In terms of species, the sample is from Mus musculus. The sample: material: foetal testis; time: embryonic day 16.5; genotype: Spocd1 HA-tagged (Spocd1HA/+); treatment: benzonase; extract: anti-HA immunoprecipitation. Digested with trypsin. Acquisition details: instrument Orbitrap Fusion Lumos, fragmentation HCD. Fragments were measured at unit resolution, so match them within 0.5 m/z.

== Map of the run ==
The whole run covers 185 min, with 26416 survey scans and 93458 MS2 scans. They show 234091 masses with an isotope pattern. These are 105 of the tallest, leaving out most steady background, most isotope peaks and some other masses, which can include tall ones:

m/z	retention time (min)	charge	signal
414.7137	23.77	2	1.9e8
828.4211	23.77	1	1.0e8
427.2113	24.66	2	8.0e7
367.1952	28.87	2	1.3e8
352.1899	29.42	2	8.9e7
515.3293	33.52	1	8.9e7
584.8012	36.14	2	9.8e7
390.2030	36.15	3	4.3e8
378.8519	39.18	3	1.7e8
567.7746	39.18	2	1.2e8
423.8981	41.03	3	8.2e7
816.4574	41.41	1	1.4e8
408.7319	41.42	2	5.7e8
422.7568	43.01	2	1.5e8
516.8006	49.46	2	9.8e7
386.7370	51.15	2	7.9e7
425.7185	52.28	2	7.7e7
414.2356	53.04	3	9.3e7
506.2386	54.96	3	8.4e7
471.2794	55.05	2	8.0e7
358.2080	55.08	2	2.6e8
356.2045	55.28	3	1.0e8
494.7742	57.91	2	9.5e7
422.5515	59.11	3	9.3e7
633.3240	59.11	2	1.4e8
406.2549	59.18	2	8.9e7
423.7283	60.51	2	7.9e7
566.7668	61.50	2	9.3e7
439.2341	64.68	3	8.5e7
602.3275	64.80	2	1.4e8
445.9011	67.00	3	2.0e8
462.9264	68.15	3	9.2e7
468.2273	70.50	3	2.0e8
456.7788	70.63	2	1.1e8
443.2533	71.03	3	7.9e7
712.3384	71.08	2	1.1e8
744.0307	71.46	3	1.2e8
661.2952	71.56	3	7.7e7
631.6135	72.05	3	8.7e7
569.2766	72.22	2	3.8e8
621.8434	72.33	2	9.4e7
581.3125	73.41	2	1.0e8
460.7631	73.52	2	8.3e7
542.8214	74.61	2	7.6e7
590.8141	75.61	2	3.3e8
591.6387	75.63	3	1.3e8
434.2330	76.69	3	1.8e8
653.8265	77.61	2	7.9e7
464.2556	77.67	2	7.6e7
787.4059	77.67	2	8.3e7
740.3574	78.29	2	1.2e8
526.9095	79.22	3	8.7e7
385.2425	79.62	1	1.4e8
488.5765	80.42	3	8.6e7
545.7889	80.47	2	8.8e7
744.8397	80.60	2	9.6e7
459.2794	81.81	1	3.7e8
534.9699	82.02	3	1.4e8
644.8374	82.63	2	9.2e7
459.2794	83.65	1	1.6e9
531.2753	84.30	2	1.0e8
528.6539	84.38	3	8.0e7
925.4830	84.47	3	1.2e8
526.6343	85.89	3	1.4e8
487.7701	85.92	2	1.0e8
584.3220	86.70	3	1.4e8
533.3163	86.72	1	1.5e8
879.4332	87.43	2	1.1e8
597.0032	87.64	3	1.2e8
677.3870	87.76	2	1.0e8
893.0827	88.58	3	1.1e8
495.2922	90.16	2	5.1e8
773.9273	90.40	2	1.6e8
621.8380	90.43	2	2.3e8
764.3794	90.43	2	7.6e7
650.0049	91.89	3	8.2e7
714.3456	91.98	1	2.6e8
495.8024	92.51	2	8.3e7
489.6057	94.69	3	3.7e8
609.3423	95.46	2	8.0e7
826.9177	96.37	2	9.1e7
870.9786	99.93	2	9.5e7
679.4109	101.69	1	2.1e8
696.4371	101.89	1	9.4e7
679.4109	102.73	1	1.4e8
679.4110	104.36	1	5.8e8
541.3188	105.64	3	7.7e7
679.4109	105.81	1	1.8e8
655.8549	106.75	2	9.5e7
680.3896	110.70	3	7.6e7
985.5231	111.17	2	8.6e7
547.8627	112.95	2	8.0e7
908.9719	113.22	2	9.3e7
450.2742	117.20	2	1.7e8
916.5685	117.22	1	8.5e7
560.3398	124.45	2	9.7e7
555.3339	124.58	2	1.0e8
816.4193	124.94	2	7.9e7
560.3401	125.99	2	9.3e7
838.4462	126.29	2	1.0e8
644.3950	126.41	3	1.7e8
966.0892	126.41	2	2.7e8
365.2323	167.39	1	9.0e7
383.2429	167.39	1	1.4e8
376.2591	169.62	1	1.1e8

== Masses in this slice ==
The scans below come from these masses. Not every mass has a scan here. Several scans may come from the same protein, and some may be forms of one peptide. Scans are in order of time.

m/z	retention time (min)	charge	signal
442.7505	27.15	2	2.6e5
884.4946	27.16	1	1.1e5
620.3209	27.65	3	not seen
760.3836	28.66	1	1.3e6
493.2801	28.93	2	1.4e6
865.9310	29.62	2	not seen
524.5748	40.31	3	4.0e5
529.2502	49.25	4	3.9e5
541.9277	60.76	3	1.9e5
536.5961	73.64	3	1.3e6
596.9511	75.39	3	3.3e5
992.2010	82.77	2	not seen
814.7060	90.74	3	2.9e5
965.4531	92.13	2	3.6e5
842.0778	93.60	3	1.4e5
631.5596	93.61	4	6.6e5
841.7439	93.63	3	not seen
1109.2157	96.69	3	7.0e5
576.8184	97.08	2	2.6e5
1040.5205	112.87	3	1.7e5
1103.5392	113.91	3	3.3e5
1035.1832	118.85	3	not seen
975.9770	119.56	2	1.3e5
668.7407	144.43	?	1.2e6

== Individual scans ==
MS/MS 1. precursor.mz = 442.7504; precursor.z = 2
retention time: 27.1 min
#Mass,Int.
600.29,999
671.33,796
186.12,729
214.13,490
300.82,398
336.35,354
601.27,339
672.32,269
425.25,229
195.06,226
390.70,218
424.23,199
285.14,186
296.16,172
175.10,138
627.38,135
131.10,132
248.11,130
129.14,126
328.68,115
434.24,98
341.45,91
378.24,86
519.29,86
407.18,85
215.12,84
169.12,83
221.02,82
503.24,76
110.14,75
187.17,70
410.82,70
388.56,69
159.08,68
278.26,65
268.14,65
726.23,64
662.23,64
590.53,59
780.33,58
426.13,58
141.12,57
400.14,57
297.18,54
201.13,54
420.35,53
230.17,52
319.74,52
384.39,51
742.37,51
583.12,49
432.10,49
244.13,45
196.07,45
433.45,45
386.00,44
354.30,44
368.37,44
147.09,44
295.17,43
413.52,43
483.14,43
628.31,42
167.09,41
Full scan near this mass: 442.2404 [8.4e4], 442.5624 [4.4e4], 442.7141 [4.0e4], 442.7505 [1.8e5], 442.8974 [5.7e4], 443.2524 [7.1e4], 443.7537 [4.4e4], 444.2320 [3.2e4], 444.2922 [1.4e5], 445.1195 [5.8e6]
Candidate: NVAPAKER
How sure: firm
Other candidates: n/a
Fragment annotation:
175.10	y1
186.12	a2
214.13	b2
268.14	b3-NH3
285.14	b3
300.82	y5²⁺
336.35	y6²⁺
425.25	a5
432.10	y3
503.24	y4
600.29	y5
601.27	y5 isotope
671.33	y6
672.32	y6 isotope

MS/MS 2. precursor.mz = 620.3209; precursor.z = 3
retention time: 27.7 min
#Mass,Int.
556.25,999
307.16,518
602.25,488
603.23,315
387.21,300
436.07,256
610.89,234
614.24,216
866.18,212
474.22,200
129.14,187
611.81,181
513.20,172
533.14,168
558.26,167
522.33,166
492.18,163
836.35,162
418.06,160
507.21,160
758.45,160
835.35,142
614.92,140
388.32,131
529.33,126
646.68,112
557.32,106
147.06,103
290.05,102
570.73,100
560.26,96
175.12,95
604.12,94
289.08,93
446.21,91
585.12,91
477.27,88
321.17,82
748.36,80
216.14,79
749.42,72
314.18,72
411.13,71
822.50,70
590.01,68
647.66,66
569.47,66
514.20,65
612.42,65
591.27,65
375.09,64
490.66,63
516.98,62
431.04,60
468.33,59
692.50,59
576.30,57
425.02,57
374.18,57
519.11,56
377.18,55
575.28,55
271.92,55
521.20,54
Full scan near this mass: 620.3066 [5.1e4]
Candidate: KSKPKPASEASGSAPDSSK
How sure: firm
Other candidates: n/a
Fragment annotation:
147.06	y1
321.17	y3
418.06	y9²⁺ or y4-H2O
436.07	y4
477.27	b9²⁺
513.20	b10²⁺
533.14	y5
556.25	b11²⁺
569.47	b5
585.12	b12²⁺
614.24	precursor-H2O³⁺
748.36	y8
758.45	y16²⁺
822.50	y17²⁺
835.35	y9
866.18	y18²⁺

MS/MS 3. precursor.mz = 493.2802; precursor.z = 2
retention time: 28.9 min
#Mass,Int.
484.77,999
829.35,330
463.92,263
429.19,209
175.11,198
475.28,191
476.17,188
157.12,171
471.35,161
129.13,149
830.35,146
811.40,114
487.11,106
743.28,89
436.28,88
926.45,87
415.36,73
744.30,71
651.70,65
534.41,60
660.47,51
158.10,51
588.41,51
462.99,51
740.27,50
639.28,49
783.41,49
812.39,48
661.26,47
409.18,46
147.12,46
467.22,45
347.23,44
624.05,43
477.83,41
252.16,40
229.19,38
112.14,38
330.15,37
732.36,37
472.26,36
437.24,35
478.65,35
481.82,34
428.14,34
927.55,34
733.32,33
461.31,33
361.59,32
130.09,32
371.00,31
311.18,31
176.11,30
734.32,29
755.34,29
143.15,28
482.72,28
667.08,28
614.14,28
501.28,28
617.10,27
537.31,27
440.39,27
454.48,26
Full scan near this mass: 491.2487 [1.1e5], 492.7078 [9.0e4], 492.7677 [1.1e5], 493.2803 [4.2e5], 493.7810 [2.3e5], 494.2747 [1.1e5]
Candidate: RPAAATATAR
How sure: good
Other candidates: n/a
Fragment annotation:
129.13	a1
157.12	y1-H2O
175.11	y1
330.15	y3-NH3
347.23	y3
467.22	b5
501.28	y5-H2O
639.28	b7
732.36	y8
740.27	b8
811.40	b9
829.35	y9
830.35	y9 isotope

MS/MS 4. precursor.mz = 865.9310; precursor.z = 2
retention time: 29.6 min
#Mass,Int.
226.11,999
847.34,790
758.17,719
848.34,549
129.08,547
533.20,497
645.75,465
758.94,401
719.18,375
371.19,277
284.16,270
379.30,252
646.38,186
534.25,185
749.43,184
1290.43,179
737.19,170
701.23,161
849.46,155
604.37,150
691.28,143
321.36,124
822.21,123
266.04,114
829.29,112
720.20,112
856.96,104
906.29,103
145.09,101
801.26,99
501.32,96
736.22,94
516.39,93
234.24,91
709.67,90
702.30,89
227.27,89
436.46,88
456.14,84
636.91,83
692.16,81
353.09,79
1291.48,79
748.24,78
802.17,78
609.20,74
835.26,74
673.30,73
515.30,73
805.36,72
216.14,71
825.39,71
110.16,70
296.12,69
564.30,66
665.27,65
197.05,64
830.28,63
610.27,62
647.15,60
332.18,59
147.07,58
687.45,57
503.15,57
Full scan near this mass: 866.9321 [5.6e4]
Against scan 2, this peptide measures about 128.09 Da lighter. The peaks in common include scan 2's y1, y3, y5, y8, y9 and y16²⁺.
Candidate: SKPKPASEASGSAPDSSK
How sure: firm
Other candidates: n/a
Fragment annotation:
129.08	y1-H2O
147.07	y1
234.24	y2
296.12	b3-NH3
321.36	y3
515.30	y5-H2O
533.20	y5
534.25	y5 isotope
564.30	b12²⁺
604.37	y6
609.20	b6
636.91	y14-H2O²⁺
645.75	y14²⁺
673.30	y7-H2O
691.28	y7
692.16	y7 isotope
709.67	y15²⁺
748.24	y8
749.43	b16²⁺ or y16-H2O²⁺
758.17	y16²⁺
825.39	b8
835.26	y9
856.96	precursor-H2O²⁺
906.29	y10
1290.43	y14
1291.48	y14 isotope

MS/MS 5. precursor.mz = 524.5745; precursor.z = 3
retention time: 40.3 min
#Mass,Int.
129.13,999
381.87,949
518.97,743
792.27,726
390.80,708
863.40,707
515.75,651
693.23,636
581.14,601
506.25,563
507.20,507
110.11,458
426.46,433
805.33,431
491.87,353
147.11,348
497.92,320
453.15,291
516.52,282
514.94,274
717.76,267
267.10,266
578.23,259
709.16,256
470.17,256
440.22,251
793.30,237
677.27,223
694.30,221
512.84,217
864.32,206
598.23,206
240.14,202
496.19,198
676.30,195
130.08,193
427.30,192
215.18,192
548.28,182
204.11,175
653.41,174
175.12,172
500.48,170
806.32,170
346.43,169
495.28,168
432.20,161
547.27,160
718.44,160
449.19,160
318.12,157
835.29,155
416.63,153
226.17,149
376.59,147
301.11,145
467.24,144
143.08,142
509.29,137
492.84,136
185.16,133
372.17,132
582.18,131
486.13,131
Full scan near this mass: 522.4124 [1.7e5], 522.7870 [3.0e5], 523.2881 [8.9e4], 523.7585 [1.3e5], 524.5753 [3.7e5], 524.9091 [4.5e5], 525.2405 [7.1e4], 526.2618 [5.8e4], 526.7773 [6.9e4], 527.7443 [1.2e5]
Candidate: HEDAQKAVDEMNGK
How sure: firm
Other candidates: n/a
Fragment annotation:
110.11	imm. H
129.13	y1-H2O
147.11	y1
204.11	y2
267.10	b2
301.11	y3-NH3
318.12	y3
390.80	b7²⁺
432.20	y8²⁺ or y4-NH3
440.22	b8²⁺
449.19	y4
453.15	b4
496.19	y9²⁺
497.92	b9²⁺
578.23	y5
581.14	b5
582.18	b5 isotope
653.41	y12²⁺
693.23	y6
694.30	y6 isotope
717.76	y13²⁺
792.27	y7
793.30	y7 isotope
863.40	y8
864.32	y8 isotope

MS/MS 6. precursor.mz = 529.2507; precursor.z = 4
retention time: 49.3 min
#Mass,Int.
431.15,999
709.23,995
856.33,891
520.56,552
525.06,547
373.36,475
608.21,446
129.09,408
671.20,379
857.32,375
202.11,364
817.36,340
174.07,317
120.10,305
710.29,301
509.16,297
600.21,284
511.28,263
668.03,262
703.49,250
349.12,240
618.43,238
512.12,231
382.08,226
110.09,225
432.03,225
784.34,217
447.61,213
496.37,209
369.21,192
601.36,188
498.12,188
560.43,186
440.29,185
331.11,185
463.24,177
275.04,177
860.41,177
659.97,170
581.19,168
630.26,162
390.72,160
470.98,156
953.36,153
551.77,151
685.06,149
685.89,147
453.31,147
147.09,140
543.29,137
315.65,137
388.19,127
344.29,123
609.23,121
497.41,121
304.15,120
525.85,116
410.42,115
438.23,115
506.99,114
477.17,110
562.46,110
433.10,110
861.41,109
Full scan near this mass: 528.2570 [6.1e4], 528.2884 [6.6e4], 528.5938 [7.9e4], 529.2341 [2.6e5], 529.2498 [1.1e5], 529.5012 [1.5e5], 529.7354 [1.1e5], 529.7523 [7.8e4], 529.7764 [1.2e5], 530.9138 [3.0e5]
Relative to scan 5, the neutral mass is about 542.27 Da heavier. Shared peaks include that scan's b5, b7²⁺, b8²⁺, b9²⁺ and y1. Shifted by that mass: that scan's y3 to 860.41 (y8 here).
Candidate: HEDAQKAVDEMN[Deamidated]GKELNGK
How sure: fair
Other candidates: HEDAQKAVDEMNGKELN[Deamidated]GK [speculative]
Too few site-determining ions to place the modification firmly.
Fragment annotation (first sequence):
110.09	imm. H
129.09	y1-H2O
147.09	y1
373.36	y7²⁺
382.08	b3
390.72	b7²⁺
431.15	y4
432.03	y4 isotope
440.29	b8²⁺
496.37	y9²⁺
498.12	b9²⁺
525.06	precursor-H2O⁴⁺
562.46	b10²⁺
581.19	b5
618.43	y11²⁺
668.03	y12²⁺
703.49	y13²⁺
709.23	b6
710.29	b6 isotope
860.41	y8
861.41	y8 isotope

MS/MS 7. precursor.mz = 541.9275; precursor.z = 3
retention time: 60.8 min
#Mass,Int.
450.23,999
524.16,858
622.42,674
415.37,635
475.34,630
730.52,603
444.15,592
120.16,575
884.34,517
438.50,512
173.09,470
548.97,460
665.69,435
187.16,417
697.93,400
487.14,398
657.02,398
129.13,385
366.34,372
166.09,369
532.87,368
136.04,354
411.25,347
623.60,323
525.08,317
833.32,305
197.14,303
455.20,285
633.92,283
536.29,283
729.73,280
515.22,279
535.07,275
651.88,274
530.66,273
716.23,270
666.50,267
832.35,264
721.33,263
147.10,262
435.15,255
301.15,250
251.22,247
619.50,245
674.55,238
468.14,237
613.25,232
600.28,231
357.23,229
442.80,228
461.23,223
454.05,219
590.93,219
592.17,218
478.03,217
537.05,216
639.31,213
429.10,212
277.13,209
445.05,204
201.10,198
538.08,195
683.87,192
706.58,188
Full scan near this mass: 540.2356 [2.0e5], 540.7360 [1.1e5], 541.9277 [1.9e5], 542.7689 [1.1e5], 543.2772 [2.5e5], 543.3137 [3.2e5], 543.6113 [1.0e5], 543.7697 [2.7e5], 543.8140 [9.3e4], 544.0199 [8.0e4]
Candidate: RLDSSRPHFM[Oxidation]SQF
How sure: firm
Other candidates: n/a
Fragment annotation:
120.16	imm. F
129.13	a1
166.09	y1
277.13	y2-NH3
357.23	a3
366.34	b9³⁺
415.37	b10³⁺
455.20	y7²⁺ or b4-NH3
475.34	b8²⁺
487.14	b12³⁺
536.29	precursor-H2O³⁺
548.97	b9²⁺
622.42	b10²⁺
665.69	b11²⁺
729.73	b12²⁺

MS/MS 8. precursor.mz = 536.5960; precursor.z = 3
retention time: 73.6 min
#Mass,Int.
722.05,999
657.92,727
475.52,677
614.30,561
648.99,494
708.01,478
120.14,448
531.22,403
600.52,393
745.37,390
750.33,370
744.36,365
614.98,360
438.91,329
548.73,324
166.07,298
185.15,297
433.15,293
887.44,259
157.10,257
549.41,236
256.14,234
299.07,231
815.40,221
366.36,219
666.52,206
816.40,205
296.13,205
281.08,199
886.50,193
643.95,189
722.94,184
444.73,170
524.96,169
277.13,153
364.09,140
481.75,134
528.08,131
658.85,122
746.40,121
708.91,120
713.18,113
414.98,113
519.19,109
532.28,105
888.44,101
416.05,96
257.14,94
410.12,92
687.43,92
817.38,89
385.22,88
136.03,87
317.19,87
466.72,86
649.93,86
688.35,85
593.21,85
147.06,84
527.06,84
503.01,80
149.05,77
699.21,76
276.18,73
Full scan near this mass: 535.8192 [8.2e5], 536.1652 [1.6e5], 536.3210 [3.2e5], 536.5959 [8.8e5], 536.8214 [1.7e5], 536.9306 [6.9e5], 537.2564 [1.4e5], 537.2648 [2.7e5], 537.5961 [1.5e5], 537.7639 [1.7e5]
Compared with scan 7, the neutral mass is about 15.99 Da lighter. Shared peaks include that scan's b8²⁺, b9²⁺ and y1. Moved by the same mass, divided by the ion's charge: that scan's b10²⁺ to 614.30, b11²⁺ to 657.92, b12²⁺ to 722.05.
Candidate: RLDSSRPHFMSQF
How sure: firm
Other candidates: n/a
Fragment annotation:
120.14	imm. F
149.05	y1-NH3
166.07	y1
276.18	y2-H2O
277.13	y2-NH3
385.22	b3
475.52	b8²⁺
548.73	b9²⁺
614.30	b10²⁺
648.99	b11-H2O²⁺
657.92	b11²⁺
722.05	b12²⁺

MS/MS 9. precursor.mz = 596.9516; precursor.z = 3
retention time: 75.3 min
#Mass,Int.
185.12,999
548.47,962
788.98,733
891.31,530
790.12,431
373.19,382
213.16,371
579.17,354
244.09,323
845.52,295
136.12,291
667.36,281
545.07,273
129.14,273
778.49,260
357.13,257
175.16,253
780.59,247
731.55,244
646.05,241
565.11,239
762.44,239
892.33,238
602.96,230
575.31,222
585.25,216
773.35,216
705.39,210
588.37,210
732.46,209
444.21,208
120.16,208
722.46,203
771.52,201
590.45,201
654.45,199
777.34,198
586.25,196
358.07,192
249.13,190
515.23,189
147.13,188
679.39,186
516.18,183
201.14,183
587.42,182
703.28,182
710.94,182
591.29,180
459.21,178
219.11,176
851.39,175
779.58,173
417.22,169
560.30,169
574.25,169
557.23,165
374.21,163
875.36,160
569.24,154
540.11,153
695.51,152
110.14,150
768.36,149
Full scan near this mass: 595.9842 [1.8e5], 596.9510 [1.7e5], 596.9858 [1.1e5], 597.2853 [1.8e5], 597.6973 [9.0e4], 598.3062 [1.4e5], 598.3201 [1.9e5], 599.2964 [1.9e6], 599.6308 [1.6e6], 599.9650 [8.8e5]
Candidate: VLNEEALETSEDHFR
How sure: firm
Other candidates: n/a
Fragment annotation:
110.14	imm. H
120.16	imm. F
175.16	y1
185.12	a2
213.16	b2
459.21	y3
557.23	y4-NH3 or a5
574.25	y4
585.25	b5
602.96	y10²⁺
667.36	y11²⁺
703.28	y5
788.98	y13²⁺
845.52	y14²⁺
891.31	y7
892.33	y7 isotope

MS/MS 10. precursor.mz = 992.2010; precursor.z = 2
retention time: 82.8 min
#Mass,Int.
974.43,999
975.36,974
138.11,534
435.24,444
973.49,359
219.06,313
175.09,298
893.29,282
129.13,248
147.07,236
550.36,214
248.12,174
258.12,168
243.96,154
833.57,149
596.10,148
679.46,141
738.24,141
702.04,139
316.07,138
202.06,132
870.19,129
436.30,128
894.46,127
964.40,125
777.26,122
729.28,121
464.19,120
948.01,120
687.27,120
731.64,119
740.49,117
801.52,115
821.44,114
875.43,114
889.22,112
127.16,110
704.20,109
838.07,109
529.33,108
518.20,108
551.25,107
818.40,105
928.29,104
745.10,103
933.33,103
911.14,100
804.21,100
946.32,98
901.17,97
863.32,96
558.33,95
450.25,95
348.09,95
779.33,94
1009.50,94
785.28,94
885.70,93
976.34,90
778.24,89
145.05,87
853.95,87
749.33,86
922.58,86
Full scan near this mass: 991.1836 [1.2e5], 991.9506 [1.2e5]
Candidate: no confident match

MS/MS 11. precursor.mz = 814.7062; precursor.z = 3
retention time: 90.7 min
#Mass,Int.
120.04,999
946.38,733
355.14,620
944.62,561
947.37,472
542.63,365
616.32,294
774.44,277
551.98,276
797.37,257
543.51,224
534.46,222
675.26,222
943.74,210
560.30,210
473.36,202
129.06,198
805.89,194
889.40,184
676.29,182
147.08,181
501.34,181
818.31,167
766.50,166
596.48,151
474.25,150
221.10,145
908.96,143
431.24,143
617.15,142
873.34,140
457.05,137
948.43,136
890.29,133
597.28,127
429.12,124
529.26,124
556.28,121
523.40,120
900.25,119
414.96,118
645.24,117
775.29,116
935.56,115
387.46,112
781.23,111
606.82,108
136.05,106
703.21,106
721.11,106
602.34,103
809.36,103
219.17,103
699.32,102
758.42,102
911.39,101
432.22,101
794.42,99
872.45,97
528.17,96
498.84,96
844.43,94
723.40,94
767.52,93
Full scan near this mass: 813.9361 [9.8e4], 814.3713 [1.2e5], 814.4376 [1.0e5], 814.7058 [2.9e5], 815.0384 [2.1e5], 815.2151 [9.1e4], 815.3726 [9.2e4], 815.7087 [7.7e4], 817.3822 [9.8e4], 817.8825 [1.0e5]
Candidate: N[Deamidated]GYHGDLNETFFVGDVDEGARK via the M+1 peak
How sure: good
Other candidates: n/a
Fragment annotation:
120.04	imm. F
129.06	y1-H2O
136.05	imm. Y
147.08	y1
431.24	y4
501.34	b9²⁺
523.40	y10²⁺
551.98	b10²⁺
560.30	y5
645.24	b6
675.26	y6
721.11	y13²⁺
758.42	b7
774.44	y7
775.29	y7 isotope
872.45	b8 or y8-NH3
889.40	y8
890.29	y8 isotope
946.38	y9
947.37	y9 isotope

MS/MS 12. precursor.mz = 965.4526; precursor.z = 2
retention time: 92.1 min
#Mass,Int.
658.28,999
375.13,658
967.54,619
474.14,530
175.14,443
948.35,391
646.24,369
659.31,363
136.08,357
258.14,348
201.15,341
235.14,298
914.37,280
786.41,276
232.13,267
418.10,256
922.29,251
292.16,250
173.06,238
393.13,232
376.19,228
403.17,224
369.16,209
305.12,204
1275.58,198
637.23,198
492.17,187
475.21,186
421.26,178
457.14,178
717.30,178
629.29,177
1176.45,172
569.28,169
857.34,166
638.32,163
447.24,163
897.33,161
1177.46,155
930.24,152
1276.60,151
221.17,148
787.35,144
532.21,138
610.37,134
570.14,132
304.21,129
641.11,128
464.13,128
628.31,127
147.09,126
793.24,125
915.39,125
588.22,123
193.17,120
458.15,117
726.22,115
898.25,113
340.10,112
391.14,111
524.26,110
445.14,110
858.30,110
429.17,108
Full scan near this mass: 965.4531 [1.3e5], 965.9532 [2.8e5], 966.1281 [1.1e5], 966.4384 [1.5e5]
Candidate: SLGYAYVNFQQ[Deamidated]PADAER
How sure: tentative
Other candidates: SLGYAYVN[Deamidated]FQQPADAER [speculative]; SLGYAYVNFQ[Deamidated]QPADAER [speculative]
Too few site-determining ions to place the modification firmly.
Fragment annotation (first sequence):
136.08	imm. Y
173.06	a2
175.14	y1
201.15	b2
258.14	b3
304.21	y2
375.13	y3
376.19	y3 isotope
393.13	a4
403.17	b4-H2O
421.26	b4
474.14	b5-H2O
475.21	b5-H2O isotope
492.17	b5
637.23	b6-H2O
658.28	y6
659.31	y6 isotope
787.35	y7
915.39	y8
1176.45	y10
1177.46	y10 isotope
1275.58	y11
1276.60	y11 isotope

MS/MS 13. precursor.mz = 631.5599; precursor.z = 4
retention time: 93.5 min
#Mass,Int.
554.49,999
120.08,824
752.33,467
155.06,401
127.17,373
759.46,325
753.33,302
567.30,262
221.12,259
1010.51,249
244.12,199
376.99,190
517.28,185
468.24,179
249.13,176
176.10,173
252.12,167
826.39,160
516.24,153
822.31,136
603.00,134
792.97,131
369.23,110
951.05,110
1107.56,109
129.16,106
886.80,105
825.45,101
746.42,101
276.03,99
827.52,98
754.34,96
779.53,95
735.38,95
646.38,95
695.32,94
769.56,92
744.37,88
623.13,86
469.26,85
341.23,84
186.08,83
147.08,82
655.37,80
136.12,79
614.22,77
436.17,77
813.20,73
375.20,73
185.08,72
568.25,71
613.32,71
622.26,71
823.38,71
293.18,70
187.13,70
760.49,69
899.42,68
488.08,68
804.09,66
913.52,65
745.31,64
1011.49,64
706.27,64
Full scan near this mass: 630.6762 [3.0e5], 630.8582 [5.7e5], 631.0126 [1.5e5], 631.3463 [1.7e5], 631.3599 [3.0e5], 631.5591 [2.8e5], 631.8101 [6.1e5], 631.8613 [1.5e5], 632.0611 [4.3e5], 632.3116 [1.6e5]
Candidate: FTC[Carbamidomethyl]DVETLKQSIDSFGQVSHPK
How sure: firm
Other candidates: n/a
Fragment annotation:
120.08	imm. F
129.16	y1-H2O
147.08	y1
221.12	a2
244.12	y2
249.13	b2
468.24	y4
567.30	y5
568.25	y5 isotope
623.13	b5
646.38	b11-H2O²⁺
655.37	b11²⁺
695.32	y6
735.38	y7-NH3
752.33	y7 or b6
759.46	y20³⁺
769.56	b13²⁺
779.53	y14²⁺
792.97	y21³⁺ or b21³⁺
804.09	b14-H2O²⁺
886.80	y16²⁺ or b15²⁺
899.42	y8
951.05	y17²⁺

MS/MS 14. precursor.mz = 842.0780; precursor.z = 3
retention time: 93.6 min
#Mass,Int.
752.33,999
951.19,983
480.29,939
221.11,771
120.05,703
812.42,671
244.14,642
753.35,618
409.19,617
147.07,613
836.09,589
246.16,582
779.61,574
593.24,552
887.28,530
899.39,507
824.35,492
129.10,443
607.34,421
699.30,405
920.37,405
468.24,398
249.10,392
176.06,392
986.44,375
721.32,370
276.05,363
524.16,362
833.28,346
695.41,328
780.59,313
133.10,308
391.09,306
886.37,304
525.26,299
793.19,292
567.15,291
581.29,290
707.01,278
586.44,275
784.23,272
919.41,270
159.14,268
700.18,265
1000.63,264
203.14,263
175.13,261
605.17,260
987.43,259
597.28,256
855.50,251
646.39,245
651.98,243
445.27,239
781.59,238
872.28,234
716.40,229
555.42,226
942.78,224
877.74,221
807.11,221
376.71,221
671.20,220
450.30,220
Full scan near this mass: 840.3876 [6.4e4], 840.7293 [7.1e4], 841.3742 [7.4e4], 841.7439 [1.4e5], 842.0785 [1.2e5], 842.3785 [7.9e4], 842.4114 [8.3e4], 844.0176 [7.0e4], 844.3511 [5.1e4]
Candidate: FTC[Carbamidomethyl]DVETLKQSIDSFGQVSHPK via the M+1 peak
How sure: firm
Other candidates: n/a
Fragment annotation:
120.05	imm. F
129.10	y1-H2O
147.07	y1
221.11	a2
244.14	y2
249.10	b2
376.71	y7²⁺ or b6²⁺
391.09	b3-H2O
409.19	b3
450.30	y8²⁺ or y4-H2O
468.24	y4
524.16	b4
605.17	b5-H2O
646.39	b11-H2O²⁺
695.41	y6
752.33	y7
753.35	y7 isotope
779.61	y14²⁺
793.19	b21³⁺ or y21³⁺
886.37	b15²⁺ or y16²⁺
899.39	y8
951.19	y17²⁺
986.44	y9
987.43	y9 isotope
1000.63	y18²⁺

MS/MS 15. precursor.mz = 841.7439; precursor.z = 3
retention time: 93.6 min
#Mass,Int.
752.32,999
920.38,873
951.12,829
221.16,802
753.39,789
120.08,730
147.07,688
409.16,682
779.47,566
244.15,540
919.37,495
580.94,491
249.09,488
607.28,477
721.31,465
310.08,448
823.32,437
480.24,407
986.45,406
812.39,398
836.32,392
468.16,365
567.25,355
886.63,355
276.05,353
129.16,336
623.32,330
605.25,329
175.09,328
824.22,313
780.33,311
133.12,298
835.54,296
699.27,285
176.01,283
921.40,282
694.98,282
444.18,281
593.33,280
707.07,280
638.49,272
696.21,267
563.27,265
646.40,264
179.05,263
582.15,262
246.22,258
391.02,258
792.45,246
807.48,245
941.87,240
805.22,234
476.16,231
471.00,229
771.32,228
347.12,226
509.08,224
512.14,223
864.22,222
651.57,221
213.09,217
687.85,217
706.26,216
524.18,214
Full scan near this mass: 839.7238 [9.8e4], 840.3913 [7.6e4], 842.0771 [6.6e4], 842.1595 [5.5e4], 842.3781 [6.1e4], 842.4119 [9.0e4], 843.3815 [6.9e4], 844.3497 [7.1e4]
Same neutral mass as scan 13, at another charge and at about the same time. The peaks in common include scan 13's b2, b5, y1, y2, y4, y5, y14²⁺ and y17²⁺.
Candidate: FTC[Carbamidomethyl]DVETLKQSIDSFGQVSHPK
How sure: firm
Other candidates: n/a
Fragment annotation:
120.08	imm. F
147.07	y1
221.16	a2
244.15	y2
249.09	b2
391.02	b3-H2O
409.16	b3
468.16	y4
524.18	b4
567.25	y5
623.32	b5
646.40	b11-H2O²⁺
651.57	y12²⁺
752.32	y7
779.47	y14²⁺
886.63	y16²⁺ or b15²⁺
951.12	y17²⁺
986.45	y9

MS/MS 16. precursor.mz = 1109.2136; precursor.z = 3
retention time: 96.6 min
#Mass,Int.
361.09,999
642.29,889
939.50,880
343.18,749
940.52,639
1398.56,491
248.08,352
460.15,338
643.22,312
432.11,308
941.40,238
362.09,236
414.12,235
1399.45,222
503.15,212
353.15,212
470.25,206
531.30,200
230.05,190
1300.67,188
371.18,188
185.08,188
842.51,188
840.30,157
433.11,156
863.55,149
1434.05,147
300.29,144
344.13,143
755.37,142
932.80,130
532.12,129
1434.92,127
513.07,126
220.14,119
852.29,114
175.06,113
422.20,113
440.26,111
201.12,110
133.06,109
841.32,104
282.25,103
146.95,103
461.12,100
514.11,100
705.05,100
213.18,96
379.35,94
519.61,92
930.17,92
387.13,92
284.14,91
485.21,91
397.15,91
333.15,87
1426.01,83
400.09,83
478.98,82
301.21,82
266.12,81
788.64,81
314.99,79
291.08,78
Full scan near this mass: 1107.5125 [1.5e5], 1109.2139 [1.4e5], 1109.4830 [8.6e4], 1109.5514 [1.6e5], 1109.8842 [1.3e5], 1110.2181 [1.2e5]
Candidate: C[Carbamidomethyl]SLVAPVSLSGPSDGSAASSSPDASVPSLPGANKR
How sure: good
Other candidates: n/a
Fragment annotation:
133.06	a1
175.06	y1
230.05	b2-H2O
248.08	b2
314.99	b6²⁺
333.15	a3
343.18	b3-H2O
361.09	b3
362.09	b3 isotope
460.15	b4
461.12	b4 isotope
470.25	y4-H2O or y9²⁺
531.30	b5
642.29	y6
643.22	y6 isotope
705.05	y14²⁺
755.37	y7
842.51	y8
863.55	b19-H2O²⁺
939.50	y9
940.52	y9 isotope
1398.56	y30²⁺
1434.05	y31²⁺

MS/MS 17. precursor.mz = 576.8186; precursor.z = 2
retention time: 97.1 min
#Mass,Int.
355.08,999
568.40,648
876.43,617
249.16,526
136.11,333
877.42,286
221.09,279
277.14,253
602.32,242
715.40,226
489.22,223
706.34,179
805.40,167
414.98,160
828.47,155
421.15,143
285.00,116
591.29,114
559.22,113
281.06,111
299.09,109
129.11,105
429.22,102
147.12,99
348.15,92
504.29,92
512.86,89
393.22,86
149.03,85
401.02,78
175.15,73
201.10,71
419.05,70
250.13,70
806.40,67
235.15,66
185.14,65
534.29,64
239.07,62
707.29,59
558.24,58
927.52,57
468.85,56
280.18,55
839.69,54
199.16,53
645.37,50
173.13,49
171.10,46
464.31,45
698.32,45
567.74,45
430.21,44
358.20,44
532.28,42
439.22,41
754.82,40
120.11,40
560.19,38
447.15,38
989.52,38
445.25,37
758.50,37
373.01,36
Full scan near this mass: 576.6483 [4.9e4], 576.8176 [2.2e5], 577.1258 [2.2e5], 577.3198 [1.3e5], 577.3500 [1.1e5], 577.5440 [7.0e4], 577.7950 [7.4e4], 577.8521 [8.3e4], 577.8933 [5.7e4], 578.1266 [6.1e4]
Candidate: YLAVDSPFLK
How sure: good
Other candidates: n/a
Fragment annotation:
120.11	imm. F
129.11	y1-H2O
147.12	y1
249.16	a2
277.14	b2
348.15	b3
429.22	b4-H2O
447.15	b4
504.29	y4
534.29	a5
567.74	precursor-H2O²⁺
591.29	y5
706.34	y6
707.29	y6 isotope
805.40	y7
806.40	y7 isotope
876.43	y8
877.42	y8 isotope
989.52	y9

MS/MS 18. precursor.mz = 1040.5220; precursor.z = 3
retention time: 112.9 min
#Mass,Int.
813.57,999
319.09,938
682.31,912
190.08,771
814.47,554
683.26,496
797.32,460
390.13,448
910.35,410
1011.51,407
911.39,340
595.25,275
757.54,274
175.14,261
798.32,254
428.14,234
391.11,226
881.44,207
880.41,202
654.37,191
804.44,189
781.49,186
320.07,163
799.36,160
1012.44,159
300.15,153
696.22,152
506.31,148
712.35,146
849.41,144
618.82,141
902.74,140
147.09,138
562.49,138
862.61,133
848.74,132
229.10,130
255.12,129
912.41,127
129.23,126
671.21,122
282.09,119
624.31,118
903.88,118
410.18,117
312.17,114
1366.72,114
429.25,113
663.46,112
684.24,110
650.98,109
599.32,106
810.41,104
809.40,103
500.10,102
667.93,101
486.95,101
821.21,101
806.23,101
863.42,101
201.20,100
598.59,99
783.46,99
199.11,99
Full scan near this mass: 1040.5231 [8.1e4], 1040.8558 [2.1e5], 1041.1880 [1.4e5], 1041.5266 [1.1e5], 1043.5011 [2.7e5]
Candidate: [Acetyl]-M[Oxidation]EAPTTQPVKQENLAVEALTLDSPWHR
How sure: firm
Other candidates: n/a
Fragment annotation:
175.14	y1
190.08	b1
312.17	y2
319.09	b2
390.13	b3
506.31	y8²⁺
595.25	y4
671.21	b6-H2O
682.31	y5
683.26	y5 isotope
712.35	y12²⁺
797.32	y6
798.32	y6 isotope
804.44	y14²⁺ or b14-H2O²⁺
813.57	b14²⁺
849.41	b15²⁺
910.35	y7
1011.51	y8
1012.44	y8 isotope

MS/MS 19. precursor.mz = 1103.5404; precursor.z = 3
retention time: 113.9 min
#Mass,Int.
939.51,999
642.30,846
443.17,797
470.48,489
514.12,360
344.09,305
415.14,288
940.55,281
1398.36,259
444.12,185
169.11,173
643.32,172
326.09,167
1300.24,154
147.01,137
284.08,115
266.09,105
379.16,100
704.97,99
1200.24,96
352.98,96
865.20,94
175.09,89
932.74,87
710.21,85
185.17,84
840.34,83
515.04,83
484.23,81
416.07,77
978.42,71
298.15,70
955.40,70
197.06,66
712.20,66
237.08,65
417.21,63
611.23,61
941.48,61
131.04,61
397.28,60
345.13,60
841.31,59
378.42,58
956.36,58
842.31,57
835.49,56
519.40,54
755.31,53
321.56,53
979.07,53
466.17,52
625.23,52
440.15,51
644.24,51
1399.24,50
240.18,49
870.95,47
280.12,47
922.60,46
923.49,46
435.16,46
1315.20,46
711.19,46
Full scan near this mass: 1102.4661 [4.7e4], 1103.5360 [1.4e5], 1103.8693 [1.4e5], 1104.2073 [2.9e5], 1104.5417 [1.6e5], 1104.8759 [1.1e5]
Relative to scan 16, the neutral mass is about 17.02 Da lighter. Shared peaks include scan 16's y1, y6, y7, y9, y14²⁺ and y30²⁺. Shifted by that mass: scan 16's b3 to 344.09, b4 to 443.17, b5 to 514.12.
Candidate: C[Pyro-carbamidomethyl]SLVAPVSLSGPSDGSAASSSPDASVPSLPGANKR
How sure: fair
Other candidates: n/a
Fragment annotation:
175.09	y1
321.56	y6²⁺
326.09	b3-H2O
344.09	b3
378.42	y7²⁺
415.14	a4
443.17	b4
444.12	b4 isotope
470.48	y9²⁺
514.12	b5
515.04	b5 isotope
611.23	b6
625.23	y6-NH3
642.30	y6
643.32	y6 isotope
704.97	y14²⁺
710.21	b7
711.19	b7 isotope
755.31	y7
835.49	y17²⁺
870.95	y18²⁺
932.74	y30³⁺
939.51	y9
940.55	y9 isotope
978.42	y21²⁺
1200.24	y26²⁺
1300.24	y28²⁺
1398.36	y30²⁺

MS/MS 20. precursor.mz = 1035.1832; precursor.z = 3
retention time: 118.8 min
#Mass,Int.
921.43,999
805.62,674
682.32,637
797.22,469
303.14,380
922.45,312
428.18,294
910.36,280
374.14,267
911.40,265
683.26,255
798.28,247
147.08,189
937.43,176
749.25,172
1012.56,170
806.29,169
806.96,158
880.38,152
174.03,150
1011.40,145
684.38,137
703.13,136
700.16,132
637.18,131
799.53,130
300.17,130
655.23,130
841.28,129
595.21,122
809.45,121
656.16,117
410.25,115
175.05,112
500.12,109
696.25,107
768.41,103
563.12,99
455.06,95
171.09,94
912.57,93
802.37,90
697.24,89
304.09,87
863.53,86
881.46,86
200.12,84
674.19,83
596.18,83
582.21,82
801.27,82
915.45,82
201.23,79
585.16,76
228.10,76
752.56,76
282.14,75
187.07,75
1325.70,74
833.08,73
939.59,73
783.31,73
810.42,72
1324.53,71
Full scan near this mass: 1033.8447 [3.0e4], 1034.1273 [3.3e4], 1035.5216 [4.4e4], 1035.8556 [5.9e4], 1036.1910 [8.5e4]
Relative to scan 18, the neutral mass is about 16.02 Da lighter. Shared peaks include scan 18's y4, y5, y6, y7 and y8. Shifted by that mass, divided by the ion's charge: that scan's b1 to 174.03, b2 to 303.14, b3 to 374.14, b14²⁺ to 805.62, b15²⁺ to 841.28.
Candidate: [Acetyl]-MEAPTTQPVKQENLAVEALTLDSPWHR
How sure: firm
Other candidates: n/a
Fragment annotation:
174.03	b1
303.14	b2
374.14	b3
563.12	b10²⁺ or y9²⁺
595.21	y4
655.23	b6-H2O
682.32	y5
683.26	y5 isotope
703.13	y18³⁺
749.25	b13²⁺
783.31	b7-H2O
797.22	y6
798.28	y6 isotope
801.27	b7
805.62	b14²⁺
841.28	b15²⁺
880.38	b8-H2O
881.46	b8-H2O isotope
910.36	y7
1011.40	y8
1324.53	y11
1325.70	y11 isotope

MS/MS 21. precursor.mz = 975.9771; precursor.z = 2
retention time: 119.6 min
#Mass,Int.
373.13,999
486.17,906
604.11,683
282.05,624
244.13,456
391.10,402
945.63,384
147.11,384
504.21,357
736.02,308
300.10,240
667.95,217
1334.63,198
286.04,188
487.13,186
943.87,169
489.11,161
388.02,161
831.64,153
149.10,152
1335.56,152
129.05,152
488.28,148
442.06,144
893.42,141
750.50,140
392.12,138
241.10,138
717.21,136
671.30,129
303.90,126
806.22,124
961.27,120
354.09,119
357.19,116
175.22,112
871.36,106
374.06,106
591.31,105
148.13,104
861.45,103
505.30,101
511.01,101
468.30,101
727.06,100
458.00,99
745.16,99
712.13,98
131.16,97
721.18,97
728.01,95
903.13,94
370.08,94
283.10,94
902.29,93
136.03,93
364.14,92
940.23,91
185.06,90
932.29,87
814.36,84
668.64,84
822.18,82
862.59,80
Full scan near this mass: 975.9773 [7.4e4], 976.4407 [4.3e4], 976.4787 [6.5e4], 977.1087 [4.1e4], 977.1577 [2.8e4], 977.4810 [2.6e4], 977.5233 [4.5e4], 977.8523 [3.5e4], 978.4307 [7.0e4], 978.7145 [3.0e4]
Candidate: [Acetyl]-TC[Carbamidomethyl]SLLPSEQSSGASFLPK
How sure: good
Other candidates: [Acetyl]-TC[Carbamidomethyl]SLLPSEQSSGAFSLPK [speculative]
The order of two neighbouring residues is in doubt.
Fragment annotation (first sequence):
129.05	y1-H2O
147.11	y1
244.13	y2
286.04	b2-H2O
357.19	y3
373.13	b3-H2O
374.06	b3-H2O isotope
391.10	b3
392.12	b3 isotope
486.17	b4-H2O
487.13	b4-H2O isotope
504.21	b4 or y4
591.31	y5
667.95	y13²⁺
893.42	y9
1334.63	y13
1335.56	y13 isotope

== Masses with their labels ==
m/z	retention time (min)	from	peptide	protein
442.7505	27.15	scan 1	NVAPAKER	Ap3b1
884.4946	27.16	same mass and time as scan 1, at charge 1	NVAPAKER	Ap3b1
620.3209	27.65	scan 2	KSKPKPASEASGSAPDSSK	Spats2
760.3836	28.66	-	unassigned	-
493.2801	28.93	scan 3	RPAAATATAR	-
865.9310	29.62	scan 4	SKPKPASEASGSAPDSSK	Spats2
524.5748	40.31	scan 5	HEDAQKAVDEMNGK	Pabpc1
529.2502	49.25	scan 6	HEDAQKAVDEMN[Deamidated]GKELNGK (site uncertain)	Pabpc1
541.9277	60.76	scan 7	RLDSSRPHFM[Oxidation]SQF	Metap1
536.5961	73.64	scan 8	RLDSSRPHFMSQF	Metap1
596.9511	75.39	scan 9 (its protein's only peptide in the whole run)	VLNEEALETSEDHFR	Bnc1 (rests on one peptide)
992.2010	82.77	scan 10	unassigned	-
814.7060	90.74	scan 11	N[Deamidated]GYHGDLNETFFVGDVDEGARK via the M+1 peak	Metap1
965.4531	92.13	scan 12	SLGYAYVNFQQ[Deamidated]PADAER (site uncertain)	Pabpc1
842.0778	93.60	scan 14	FTC[Carbamidomethyl]DVETLKQSIDSFGQVSHPK via the M+1 peak	Spats2
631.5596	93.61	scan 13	FTC[Carbamidomethyl]DVETLKQSIDSFGQVSHPK	Spats2
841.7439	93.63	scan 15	FTC[Carbamidomethyl]DVETLKQSIDSFGQVSHPK	Spats2
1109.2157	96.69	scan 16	C[Carbamidomethyl]SLVAPVSLSGPSDGSAASSSPDASVPSLPGANKR	Spats2
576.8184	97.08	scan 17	YLAVDSPFLK	Cpt1a
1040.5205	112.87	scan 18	[Acetyl]-M[Oxidation]EAPTTQPVKQENLAVEALTLDSPWHR	Zfp444
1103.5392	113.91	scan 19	C[Pyro-carbamidomethyl]SLVAPVSLSGPSDGSAASSSPDASVPSLPGANKR (uncertain)	Spats2, if the peptide is right
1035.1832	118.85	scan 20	[Acetyl]-MEAPTTQPVKQENLAVEALTLDSPWHR	Zfp444
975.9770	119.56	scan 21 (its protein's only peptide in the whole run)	[Acetyl]-TC[Carbamidomethyl]SLLPSEQSSGASFLPK	S100pbp (rests on one peptide)
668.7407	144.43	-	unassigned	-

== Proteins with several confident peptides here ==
- Scans 2, 4, 13, 14, 15 and 16: 4 peptides of Spermatogenesis-associated serine-rich protein 2 (Spats2, Q8K1N4). These scans cover residues 93-111, 354-375 and 384-418 of its 545 residues. Scan 19 may belong here too.
- Scans 5, 6 and 12: 3 peptides of Polyadenylate-binding protein 1 (Pabpc1, P29341). These scans cover residues 51-67 and 241-259 of its 636 residues.
- Scans 7, 8 and 11: 2 peptides of Methionine aminopeptidase 1 (Metap1, Q8BP48). These scans cover residues 226-247 and 374-386 of its 386 residues.